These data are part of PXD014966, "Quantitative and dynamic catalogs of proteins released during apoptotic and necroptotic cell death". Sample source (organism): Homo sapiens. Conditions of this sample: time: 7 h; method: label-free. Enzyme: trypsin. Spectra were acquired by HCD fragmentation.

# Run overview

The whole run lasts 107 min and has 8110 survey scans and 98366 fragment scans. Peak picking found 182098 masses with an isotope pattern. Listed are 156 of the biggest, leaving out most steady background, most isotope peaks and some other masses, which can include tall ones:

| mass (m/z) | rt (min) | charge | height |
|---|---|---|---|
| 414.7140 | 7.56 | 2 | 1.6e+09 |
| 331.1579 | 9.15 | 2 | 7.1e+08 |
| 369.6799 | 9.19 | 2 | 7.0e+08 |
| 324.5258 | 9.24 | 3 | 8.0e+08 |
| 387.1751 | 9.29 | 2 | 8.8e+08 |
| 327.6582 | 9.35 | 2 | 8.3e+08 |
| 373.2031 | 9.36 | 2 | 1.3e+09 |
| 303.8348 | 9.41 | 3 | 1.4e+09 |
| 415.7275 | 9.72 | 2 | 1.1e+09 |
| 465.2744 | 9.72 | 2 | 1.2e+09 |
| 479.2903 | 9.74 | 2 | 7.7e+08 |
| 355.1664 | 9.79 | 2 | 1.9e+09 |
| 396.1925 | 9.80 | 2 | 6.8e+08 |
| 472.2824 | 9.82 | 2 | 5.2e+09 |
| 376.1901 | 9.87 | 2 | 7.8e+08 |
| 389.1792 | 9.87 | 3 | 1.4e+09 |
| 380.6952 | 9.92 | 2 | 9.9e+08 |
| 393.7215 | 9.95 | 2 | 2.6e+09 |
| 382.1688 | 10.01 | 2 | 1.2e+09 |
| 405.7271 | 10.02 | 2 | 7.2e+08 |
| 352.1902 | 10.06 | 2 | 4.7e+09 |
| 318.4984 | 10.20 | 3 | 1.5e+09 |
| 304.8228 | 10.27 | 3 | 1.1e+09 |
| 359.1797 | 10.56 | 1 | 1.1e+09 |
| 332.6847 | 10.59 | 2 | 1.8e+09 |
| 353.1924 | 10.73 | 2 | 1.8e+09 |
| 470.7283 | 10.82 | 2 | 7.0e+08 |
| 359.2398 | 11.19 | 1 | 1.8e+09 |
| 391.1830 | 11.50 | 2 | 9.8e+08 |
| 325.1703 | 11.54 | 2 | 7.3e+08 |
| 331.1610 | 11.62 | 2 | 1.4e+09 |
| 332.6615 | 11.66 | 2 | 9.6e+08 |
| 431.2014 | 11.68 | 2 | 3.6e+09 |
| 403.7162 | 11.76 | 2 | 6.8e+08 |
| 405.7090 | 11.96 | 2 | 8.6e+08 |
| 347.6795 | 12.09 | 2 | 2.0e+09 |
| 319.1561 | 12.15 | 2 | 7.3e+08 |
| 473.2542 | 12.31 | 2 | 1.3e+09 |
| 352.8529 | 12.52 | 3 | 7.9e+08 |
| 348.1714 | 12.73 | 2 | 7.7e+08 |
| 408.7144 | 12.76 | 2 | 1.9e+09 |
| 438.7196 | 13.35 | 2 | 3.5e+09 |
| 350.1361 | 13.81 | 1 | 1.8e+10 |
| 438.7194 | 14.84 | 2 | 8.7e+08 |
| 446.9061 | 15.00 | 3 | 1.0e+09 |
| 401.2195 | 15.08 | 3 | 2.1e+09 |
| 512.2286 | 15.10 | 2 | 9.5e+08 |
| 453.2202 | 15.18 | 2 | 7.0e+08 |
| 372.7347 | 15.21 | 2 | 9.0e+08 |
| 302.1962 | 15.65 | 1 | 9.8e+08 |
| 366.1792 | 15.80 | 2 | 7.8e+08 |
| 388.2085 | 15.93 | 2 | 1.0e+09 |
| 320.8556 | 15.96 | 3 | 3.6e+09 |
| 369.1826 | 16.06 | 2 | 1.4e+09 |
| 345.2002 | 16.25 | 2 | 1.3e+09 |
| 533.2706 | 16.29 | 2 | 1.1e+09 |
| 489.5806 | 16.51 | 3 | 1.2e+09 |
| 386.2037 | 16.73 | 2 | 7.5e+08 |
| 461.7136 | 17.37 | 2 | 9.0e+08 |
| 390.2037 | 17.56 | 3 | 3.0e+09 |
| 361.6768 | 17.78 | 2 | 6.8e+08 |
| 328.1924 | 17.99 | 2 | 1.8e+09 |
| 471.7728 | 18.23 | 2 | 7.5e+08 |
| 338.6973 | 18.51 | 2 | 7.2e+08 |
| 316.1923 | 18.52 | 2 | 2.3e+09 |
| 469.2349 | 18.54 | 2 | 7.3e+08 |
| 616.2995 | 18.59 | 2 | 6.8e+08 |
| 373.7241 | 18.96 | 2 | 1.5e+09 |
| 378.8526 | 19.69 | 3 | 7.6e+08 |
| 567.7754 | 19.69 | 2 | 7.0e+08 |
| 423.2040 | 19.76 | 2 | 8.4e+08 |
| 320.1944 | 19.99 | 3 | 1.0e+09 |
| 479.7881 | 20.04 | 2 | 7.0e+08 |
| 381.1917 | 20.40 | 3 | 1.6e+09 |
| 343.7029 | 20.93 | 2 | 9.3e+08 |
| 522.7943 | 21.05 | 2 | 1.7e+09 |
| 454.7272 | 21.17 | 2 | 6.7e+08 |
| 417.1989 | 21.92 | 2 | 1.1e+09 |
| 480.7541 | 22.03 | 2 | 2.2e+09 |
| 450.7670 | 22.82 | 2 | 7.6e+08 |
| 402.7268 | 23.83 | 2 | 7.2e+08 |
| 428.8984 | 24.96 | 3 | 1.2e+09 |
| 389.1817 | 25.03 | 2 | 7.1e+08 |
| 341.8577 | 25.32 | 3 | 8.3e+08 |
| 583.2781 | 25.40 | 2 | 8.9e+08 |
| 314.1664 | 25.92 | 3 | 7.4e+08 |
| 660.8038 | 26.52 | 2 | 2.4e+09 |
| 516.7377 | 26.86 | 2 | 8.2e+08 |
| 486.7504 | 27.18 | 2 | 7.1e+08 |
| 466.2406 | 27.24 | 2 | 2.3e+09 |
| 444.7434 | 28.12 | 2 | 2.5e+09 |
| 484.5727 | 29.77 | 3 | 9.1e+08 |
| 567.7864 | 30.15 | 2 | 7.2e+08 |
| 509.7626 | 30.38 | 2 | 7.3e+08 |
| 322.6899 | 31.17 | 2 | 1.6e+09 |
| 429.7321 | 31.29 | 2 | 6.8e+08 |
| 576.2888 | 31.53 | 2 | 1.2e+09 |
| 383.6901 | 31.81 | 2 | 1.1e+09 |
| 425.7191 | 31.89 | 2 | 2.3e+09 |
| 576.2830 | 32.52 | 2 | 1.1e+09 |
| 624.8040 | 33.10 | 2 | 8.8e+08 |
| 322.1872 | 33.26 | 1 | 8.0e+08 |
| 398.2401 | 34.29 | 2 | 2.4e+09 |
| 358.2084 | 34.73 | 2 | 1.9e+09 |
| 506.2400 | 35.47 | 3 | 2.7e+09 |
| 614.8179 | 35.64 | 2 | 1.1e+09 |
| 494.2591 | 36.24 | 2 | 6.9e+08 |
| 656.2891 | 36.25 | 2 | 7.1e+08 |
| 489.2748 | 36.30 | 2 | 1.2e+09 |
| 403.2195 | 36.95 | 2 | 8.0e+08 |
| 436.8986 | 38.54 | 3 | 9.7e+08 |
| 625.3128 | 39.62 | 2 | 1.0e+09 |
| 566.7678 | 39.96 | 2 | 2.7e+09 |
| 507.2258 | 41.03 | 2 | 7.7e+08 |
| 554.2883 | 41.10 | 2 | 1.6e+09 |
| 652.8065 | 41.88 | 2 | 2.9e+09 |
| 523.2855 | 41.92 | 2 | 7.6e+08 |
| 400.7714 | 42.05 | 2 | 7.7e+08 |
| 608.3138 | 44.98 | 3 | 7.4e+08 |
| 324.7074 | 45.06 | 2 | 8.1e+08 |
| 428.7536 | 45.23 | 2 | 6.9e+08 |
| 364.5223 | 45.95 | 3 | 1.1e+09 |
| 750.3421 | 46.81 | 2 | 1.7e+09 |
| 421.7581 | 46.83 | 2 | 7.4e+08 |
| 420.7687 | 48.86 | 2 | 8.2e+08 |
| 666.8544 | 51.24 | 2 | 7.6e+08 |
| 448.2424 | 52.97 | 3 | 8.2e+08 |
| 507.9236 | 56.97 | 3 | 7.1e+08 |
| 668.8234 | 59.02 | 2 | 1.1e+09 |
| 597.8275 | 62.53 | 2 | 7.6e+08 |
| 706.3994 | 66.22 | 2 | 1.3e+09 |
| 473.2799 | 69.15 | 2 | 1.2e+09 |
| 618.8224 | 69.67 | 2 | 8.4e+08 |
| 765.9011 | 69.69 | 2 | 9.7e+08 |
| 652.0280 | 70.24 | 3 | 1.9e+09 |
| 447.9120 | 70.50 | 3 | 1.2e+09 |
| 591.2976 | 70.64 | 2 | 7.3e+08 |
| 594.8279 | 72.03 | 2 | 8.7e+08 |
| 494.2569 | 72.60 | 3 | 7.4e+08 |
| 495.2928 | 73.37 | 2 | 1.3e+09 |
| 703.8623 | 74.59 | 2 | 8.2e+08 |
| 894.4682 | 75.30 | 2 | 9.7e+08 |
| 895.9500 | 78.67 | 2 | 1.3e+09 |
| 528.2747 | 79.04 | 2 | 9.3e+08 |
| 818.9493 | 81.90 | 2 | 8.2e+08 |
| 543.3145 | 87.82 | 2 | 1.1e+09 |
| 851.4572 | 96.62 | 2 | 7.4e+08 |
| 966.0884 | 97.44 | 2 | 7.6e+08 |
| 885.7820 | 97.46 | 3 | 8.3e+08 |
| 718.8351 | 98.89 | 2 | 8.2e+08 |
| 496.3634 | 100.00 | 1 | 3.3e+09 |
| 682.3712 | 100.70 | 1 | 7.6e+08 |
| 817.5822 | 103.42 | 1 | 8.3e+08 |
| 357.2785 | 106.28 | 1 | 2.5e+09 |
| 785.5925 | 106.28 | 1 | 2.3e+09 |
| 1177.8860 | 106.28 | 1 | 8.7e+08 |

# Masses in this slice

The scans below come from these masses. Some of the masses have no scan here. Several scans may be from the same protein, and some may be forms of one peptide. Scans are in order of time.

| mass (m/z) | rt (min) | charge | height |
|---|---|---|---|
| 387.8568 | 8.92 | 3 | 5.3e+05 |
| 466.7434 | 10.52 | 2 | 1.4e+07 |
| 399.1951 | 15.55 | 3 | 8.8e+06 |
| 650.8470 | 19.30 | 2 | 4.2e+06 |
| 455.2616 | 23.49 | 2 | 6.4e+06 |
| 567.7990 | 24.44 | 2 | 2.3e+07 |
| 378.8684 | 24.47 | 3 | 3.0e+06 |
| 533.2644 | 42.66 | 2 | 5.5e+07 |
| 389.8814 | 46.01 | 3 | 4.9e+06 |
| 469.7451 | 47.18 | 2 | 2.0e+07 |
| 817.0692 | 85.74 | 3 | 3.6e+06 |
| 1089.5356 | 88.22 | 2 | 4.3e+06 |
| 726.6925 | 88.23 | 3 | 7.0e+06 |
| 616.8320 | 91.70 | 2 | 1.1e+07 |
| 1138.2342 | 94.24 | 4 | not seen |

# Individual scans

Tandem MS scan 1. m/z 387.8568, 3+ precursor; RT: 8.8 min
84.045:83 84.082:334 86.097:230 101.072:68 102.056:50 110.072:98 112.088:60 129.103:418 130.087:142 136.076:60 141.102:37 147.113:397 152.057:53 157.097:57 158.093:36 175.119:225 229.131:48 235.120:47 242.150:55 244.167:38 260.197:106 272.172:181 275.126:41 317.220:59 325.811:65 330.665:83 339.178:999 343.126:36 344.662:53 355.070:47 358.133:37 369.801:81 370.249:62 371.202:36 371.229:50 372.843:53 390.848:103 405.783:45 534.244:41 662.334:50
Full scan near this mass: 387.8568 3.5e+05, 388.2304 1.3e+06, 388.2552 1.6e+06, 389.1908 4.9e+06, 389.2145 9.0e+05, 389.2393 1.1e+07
Marked peaks:
147.11 → y1 +K
371.20 → y3 +HS
275.13 → b2 +HH
129.10 → y1-H2O
130.09 → y1-NH3
84.05 → Imm-Q-NH3
84.08 → Imm-K-NH3
101.07 → Imm-Q
110.07 → Imm-H
136.08 → Imm-Y
Sequence: HHQYQPHSK (highly likely, 85%)
Source protein: E3 SUMO-protein ligase CBX4 (CBX4, O00257)

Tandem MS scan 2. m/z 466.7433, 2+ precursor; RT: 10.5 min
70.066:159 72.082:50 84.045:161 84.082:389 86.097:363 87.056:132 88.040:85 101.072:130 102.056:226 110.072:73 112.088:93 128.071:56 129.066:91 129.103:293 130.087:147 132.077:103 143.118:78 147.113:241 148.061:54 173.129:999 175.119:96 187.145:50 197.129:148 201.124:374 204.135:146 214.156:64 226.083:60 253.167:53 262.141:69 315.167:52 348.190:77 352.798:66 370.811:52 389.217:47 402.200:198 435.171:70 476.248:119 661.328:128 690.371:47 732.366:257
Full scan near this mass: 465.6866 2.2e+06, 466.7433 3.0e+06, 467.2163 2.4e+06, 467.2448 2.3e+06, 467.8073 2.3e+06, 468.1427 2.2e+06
Marked peaks:
147.11 → y1 +K
204.14 → y2 +G
389.22 → y4 +GQ
476.25 → y5 +S
661.33 → y7 +GQ
732.37 → y8 +A
201.12 → b2 +SL
129.10 → y1-H2O
130.09 → y1-NH3
315.17 → y3-NH3
173.13 → a2
129.07 → int. AG
84.05 → Imm-Q-NH3
84.08 → Imm-K-NH3
86.10 → Imm-L/I
101.07 → Imm-Q
Sequence: SLAGQSGQGK (highly likely, 90%)

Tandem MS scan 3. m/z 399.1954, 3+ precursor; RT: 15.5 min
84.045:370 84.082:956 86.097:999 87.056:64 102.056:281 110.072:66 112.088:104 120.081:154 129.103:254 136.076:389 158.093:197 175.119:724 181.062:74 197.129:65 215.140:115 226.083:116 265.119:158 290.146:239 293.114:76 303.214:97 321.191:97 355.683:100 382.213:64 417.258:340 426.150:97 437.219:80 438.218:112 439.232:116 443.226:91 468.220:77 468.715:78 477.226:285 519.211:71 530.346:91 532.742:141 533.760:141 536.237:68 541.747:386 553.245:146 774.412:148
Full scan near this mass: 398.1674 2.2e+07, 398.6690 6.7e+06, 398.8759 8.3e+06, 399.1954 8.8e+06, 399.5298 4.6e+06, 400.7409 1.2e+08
Marked peaks:
175.12 → y1 +R
439.23 → y3 +YT
355.68 → y5^2+ +RD
477.23 → y7^2+ +QD
541.75 → y8^2+ +E
158.09 → y1-NH3
468.22 → y7-H2O^2+
468.72 → y7-NH3^2+
532.74 → y8-H2O^2+
215.14 → a2
265.12 → int. YT
84.05 → Imm-E-H2O
86.10 → Imm-L/I
102.06 → Imm-E
112.09 → Imm-R-NH3
136.08 → Imm-Y
Sequence: LEQDRDYTR (almost certain, 99%)
Source protein: Serine/threonine-protein kinase 10 (STK10, O94804)
Probably mixed in: KYEDEINKR/3 at m/z 398.88, with y2 303.21, y3 417.26, y4 530.35, b4 536.24, y6 774.41

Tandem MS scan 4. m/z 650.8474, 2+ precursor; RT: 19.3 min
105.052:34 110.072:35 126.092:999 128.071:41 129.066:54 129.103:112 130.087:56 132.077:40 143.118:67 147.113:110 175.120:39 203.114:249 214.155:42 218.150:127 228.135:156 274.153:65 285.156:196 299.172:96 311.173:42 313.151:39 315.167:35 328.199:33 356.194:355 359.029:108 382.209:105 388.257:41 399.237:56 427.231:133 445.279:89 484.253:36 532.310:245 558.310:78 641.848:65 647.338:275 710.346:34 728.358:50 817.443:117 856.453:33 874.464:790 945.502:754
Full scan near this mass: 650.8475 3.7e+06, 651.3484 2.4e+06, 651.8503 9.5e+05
Marked peaks:
175.12 → y1 +R
945.50 → y9
228.14 → b3 +GGI
285.16 → b4 +G
356.19 → b5 +A
328.20 → a5
641.85 → precursor-H2O^2+
299.17 → int. GIGA
Sequence: GGIGAGLGGGLC[+57.0215]RR (about even, 55%) / LGGWNITGPWAK with an M+1 precursor (less likely, 15%)
Another sequence also explains some of the peaks.
Source protein: BTB/POZ domain-containing protein KCTD5 (KCTD5, Q9NXV2), if the peptide is right

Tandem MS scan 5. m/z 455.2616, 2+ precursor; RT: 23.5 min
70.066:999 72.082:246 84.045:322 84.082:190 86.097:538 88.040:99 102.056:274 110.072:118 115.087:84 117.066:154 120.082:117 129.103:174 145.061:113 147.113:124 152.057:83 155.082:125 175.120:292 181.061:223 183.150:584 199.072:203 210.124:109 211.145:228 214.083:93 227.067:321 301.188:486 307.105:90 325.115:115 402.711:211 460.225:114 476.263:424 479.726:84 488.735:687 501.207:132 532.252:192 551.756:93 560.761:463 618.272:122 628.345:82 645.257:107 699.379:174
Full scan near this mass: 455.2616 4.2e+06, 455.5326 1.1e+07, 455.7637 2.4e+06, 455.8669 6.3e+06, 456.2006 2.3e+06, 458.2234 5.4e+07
Marked peaks:
147.11 → y1 +K
301.19 → y3 +PG
628.35 → y8
699.38 → y9 +A
211.15 → b2 +PL
129.10 → y1-H2O
183.15 → a2
70.07 → Imm-P
84.08 → Imm-K-NH3
86.10 → Imm-L/I
Sequence: PLAGAAGAPGK (more likely than not, 65%)
Source protein: E3 SUMO-protein ligase CBX4 (CBX4, O00257), if the peptide is right

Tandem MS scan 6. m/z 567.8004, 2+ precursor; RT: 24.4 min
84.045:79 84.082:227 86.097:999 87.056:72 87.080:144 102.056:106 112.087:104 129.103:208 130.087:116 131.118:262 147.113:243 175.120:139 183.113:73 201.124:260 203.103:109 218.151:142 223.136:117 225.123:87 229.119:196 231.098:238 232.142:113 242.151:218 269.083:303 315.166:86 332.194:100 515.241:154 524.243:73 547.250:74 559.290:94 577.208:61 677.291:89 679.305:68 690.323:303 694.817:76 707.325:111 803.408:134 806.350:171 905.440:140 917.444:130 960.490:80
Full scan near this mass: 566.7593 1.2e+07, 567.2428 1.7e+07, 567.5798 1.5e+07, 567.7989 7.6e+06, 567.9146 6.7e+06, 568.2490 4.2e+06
Marked peaks:
147.11 → y1 +K
218.15 → y2 +A
332.19 → y3 +N
690.32 → b5
803.41 → b6 +I
917.44 → b7 +N
129.10 → y1-H2O
130.09 → y1-NH3
201.12 → y2-NH3
315.17 → y3-NH3
960.49 → y8-H2O
559.29 → precursor-NH3^2+
84.05 → Imm-E-H2O
84.08 → Imm-K-NH3
86.10 → Imm-L/I
87.06 → Imm-N
102.06 → Imm-E
112.09 → Imm-R-NH3
Sequence: RFEQEINAK (almost certain, 99%)
Source protein: Serine/threonine-protein kinase 10 (STK10, O94804)

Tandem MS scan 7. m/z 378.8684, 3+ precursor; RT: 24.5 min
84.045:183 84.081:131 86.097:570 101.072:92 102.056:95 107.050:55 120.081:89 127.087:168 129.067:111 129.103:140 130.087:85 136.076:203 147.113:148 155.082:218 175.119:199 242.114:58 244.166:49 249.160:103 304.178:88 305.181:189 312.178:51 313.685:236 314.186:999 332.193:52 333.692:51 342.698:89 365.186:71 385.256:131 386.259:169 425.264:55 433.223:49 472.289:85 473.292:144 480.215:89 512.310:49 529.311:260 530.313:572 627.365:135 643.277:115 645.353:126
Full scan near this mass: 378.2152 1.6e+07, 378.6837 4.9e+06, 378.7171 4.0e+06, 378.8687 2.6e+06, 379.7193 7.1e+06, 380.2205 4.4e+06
Marked peaks:
147.11 → y1 +K
332.19 → y3 +NA
304.18 → b2 +RF
433.22 → b3 +E
129.10 → y1-H2O
130.09 → y1-NH3
84.05 → Imm-E-H2O
84.08 → Imm-K-NH3
86.10 → Imm-L/I
101.07 → Imm-Q
102.06 → Imm-E
120.08 → Imm-F
Sequence: RFEQEINAK (almost certain, 98%)
Source protein: Serine/threonine-protein kinase 10 (STK10, O94804)

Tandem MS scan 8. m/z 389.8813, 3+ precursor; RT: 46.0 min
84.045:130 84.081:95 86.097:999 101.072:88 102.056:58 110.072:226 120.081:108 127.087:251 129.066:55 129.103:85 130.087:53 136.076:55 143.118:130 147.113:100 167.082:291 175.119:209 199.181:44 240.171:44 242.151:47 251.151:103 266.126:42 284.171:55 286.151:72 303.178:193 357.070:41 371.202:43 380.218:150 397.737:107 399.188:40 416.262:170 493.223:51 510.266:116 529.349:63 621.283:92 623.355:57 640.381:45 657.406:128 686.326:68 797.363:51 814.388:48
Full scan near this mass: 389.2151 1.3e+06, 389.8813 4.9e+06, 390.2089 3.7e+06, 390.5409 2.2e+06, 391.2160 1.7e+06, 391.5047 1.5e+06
Marked peaks:
175.12 → y1 +R
303.18 → y2 +Q
416.26 → y3 +I
529.35 → y4 +I
657.41 → y5 +Q
397.74 → y6^2+ +H
286.15 → y2-NH3
640.38 → y5-NH3
493.22 → b4-H2O
621.28 → b5-H2O
102.06 → a1
242.15 → int. QI
251.15 → int. LH
266.13 → int. HQ
84.05 → Imm-E-H2O
86.10 → Imm-L/I
101.07 → Imm-Q
110.07 → Imm-H
Sequence: EMLHQIIQR (almost certain, 99%)
Source protein: Tumor necrosis factor alpha-induced protein 8 (TNFAIP8, O95379)

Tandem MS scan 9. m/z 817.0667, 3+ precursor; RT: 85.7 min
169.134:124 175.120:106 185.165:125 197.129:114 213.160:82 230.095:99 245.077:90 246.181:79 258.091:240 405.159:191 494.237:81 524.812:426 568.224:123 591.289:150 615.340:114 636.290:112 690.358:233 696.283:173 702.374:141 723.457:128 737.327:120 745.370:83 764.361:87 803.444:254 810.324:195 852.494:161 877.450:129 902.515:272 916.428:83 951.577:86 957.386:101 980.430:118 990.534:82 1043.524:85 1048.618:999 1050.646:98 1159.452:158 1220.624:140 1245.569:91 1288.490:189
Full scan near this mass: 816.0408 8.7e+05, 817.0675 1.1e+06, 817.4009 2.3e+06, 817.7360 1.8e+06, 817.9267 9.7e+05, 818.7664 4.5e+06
Marked peaks:
246.18 → y2 +VK
723.46 → y6
852.49 → y7 +E
1048.62 → y9 +PV
524.81 → y9^2+
877.45 → y15^2+
258.09 → b2 +PC[+57.0215]
405.16 → b3 +F
568.22 → b4 +Y
696.28 → b5 +Q
810.32 → b6 +N
957.39 → b7 +F
1159.45 → b9 +SD
1288.49 → b10 +E
230.10 → a2
169.13 → int. PV-CO
185.17 → int. VL-CO
197.13 → int. PV
213.16 → int. VL
245.08 → int. DE
494.24 → int. VEHQ
591.29 → int. PVEHQ
690.36 → int. PVEHQV
Sequence: PC[+57.0215]FYQNFSDEIPVEHQVLVK (highly likely, 90%)

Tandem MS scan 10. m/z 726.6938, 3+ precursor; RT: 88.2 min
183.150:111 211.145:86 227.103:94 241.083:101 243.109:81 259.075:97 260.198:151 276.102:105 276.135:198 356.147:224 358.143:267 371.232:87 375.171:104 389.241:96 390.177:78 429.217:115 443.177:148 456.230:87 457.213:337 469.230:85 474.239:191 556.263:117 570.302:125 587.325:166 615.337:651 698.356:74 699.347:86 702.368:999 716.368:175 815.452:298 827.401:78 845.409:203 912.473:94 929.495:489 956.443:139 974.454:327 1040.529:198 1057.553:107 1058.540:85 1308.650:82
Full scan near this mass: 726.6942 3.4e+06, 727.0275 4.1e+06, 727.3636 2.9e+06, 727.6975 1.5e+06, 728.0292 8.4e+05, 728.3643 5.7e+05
Marked peaks:
260.20 → y2 +LK
389.24 → y3 +E
615.34 → y5 +PE
702.37 → y6 +S
815.45 → y7 +I
929.50 → y8 +N
1057.55 → y9 +Q
276.10 → b2 +QM[+15.9949]
375.17 → b3 +V
474.24 → b4 +V
587.33 → b5 +L
716.37 → b6 +E
845.41 → b7 +E
974.45 → b8 +E
371.23 → y3-H2O
912.47 → y8-NH3
1040.53 → y9-NH3
259.08 → b2-NH3
358.14 → b3-NH3
456.23 → b4-H2O
457.21 → b4-NH3
570.30 → b5-NH3
698.36 → b6-H2O
827.40 → b7-H2O
956.44 → b8-H2O
227.10 → int. PE
243.11 → int. QN
276.14 → int. FQ
356.15 → int. PEE
390.18 → int. FQN
443.18 → int. SPEE
469.23 → int. PEEL
Sequence: QM[+15.9949]VVLEEEFQNISPEELK (almost certain, 99%)
Source protein: Glia maturation factor gamma (GMFG, O60234)

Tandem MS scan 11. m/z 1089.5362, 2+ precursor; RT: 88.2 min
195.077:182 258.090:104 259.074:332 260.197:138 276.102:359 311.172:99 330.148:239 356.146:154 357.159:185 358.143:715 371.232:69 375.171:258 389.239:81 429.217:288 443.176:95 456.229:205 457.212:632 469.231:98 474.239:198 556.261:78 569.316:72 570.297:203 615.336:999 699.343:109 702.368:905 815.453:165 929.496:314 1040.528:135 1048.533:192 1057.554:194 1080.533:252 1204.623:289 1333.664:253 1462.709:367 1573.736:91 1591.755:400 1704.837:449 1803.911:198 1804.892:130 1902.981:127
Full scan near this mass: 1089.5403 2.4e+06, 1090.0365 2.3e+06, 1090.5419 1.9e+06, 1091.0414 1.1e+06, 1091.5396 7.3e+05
Same neutral mass as scan 10, in a different charge state and at about the same time. The peaks in common include scan 10's b4, y2, y3, y5, y6, y7, y8 and y9.
Marked peaks:
260.20 → y2 +LK
389.24 → y3 +E
615.34 → y5 +PE
702.37 → y6 +S
815.45 → y7 +I
929.50 → y8 +N
1057.55 → y9 +Q
1204.62 → y10 +F
1333.66 → y11 +E
1462.71 → y12 +E
1591.76 → y13 +E
1704.84 → y14 +L
1803.91 → y15 +V
1902.98 → y16 +V
276.10 → b2 +QM[+15.9949]
375.17 → b3 +V
474.24 → b4 +V
371.23 → y3-H2O
1040.53 → y9-NH3
1573.74 → y13-H2O
258.09 → b2-H2O
259.07 → b2-NH3
311.17 → b3-CH4SO
357.16 → b3-H2O
358.14 → b3-NH3
456.23 → b4-H2O
457.21 → b4-NH3
569.32 → b5-H2O
570.30 → b5-NH3
699.34 → b6-NH3
1080.53 → precursor-H2O^2+
356.15 → int. PEE
443.18 → int. SPEE
469.23 → int. PEEL
Sequence: QM[+15.9949]VVLEEEFQNISPEELK (almost certain, 99%)
Source protein: Glia maturation factor gamma (GMFG, O60234)

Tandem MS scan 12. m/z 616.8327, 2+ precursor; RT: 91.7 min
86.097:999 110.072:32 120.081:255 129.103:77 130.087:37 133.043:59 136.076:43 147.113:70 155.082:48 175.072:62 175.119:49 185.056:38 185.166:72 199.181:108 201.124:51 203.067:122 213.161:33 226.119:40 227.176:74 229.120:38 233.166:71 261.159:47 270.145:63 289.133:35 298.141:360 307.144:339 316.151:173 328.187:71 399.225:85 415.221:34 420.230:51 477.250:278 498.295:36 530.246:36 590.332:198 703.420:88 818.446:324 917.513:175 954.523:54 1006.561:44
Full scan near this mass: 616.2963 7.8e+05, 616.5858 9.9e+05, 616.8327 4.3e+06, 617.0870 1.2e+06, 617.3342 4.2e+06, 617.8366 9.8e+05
Marked peaks:
147.11 → y1 +K
307.14 → y2 +C[+57.0215]
420.23 → y3 +I
477.25 → y4 +G
590.33 → y5 +I
703.42 → y6 +I
818.45 → y7 +D
917.51 → y8 +V
203.07 → b2 +DS
316.15 → b3 +L
415.22 → b4 +V
530.25 → b5 +D
129.10 → y1-H2O
130.09 → y1-NH3
289.13 → y2-H2O
185.06 → b2-H2O
298.14 → b3-H2O
175.07 → a2
185.17 → int. LV-CO
199.18 → int. II-CO
201.12 → int. SL
213.16 → int. LV
227.18 → int. II
229.12 → int. DI
328.19 → int. LVD
399.23 → int. DIIG
86.10 → Imm-L/I
133.04 → Imm-C(cam)
Sequence: DSLVDIIGIC[+57.0215]K (almost certain, 99%)
Source protein: Replication protein A 70 kDa DNA-binding subunit (RPA1, P27694)

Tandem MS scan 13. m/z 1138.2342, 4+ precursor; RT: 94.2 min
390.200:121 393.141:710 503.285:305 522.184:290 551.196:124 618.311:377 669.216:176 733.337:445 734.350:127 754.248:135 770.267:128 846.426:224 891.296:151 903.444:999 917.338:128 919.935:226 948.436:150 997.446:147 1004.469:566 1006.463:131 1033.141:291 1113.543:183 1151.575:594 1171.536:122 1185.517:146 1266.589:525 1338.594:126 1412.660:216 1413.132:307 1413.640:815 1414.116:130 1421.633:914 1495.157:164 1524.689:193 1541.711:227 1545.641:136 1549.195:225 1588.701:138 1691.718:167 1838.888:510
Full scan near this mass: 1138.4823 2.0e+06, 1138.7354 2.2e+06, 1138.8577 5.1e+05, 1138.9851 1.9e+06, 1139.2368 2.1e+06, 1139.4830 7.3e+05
Marked peaks:
390.20 → y3 +ENK
503.29 → y4 +L
618.31 → y5 +D
733.34 → y6 +D
846.43 → y7 +I
903.44 → y8 +G
1151.58 → y10 +FT
1266.59 → y11 +D
1413.64 → y12 +F
1541.71 → y13 +Q
1838.89 → y16 +PTV
919.94 → y16^2+
1113.54 → y19^2+ +HHL
1421.63 → y24^2+
1495.16 → y25^2+ +M[+15.9949]
393.14 → b3 +NDY
522.18 → b4 +E
669.22 → b5 +M[+15.9949]
770.27 → b6 +T
917.34 → b7 +F
1524.69 → y13-NH3
1413.13 → y24-NH3^2+
754.25 → int. PC[+57.0215]EDDH
Sequence: NDYEM[+15.9949]TFNNETSVM[+15.9949]PC[+57.0215]EDDHHLPTVQFDFTGIDDLENK (almost certain, 99%)
Source protein: Replication protein A 70 kDa DNA-binding subunit (RPA1, P27694)

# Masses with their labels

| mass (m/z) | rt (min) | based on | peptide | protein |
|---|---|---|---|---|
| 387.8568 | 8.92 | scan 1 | HHQYQPHSK | CBX4 |
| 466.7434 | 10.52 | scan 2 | SLAGQSGQGK | - |
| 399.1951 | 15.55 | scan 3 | LEQDRDYTR | STK10 |
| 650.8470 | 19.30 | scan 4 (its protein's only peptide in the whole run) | GGIGAGLGGGLC[+57.0215]RR (uncertain) | KCTD5, if the peptide is right (rests on one peptide) |
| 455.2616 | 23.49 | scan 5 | PLAGAAGAPGK (uncertain) | CBX4, if the peptide is right |
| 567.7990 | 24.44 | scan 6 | RFEQEINAK | STK10 |
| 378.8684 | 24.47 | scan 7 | RFEQEINAK | STK10 |
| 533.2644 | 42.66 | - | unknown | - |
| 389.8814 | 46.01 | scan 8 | EMLHQIIQR | TNFAIP8 |
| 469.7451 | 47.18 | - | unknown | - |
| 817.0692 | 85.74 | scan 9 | PC[+57.0215]FYQNFSDEIPVEHQVLVK | - |
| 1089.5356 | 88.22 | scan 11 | QM[+15.9949]VVLEEEFQNISPEELK | GMFG |
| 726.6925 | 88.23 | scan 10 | QM[+15.9949]VVLEEEFQNISPEELK | GMFG |
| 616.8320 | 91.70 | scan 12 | DSLVDIIGIC[+57.0215]K | RPA1 |
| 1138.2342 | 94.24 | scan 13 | NDYEM[+15.9949]TFNNETSVM[+15.9949]PC[+57.0215]EDDHHLPTVQFDFTGIDDLENK | RPA1 |

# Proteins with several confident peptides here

- Scans 3, 6 and 7: 2 peptides of Serine/threonine-protein kinase 10 (STK10, O94804). These scans cover residues 597-605 and 644-652 of its 968 residues.
- Scans 12 and 13: 2 peptides of Replication protein A 70 kDa DNA-binding subunit (RPA1, P27694). These scans cover residues 274-311 and 314-324 of its 616 residues.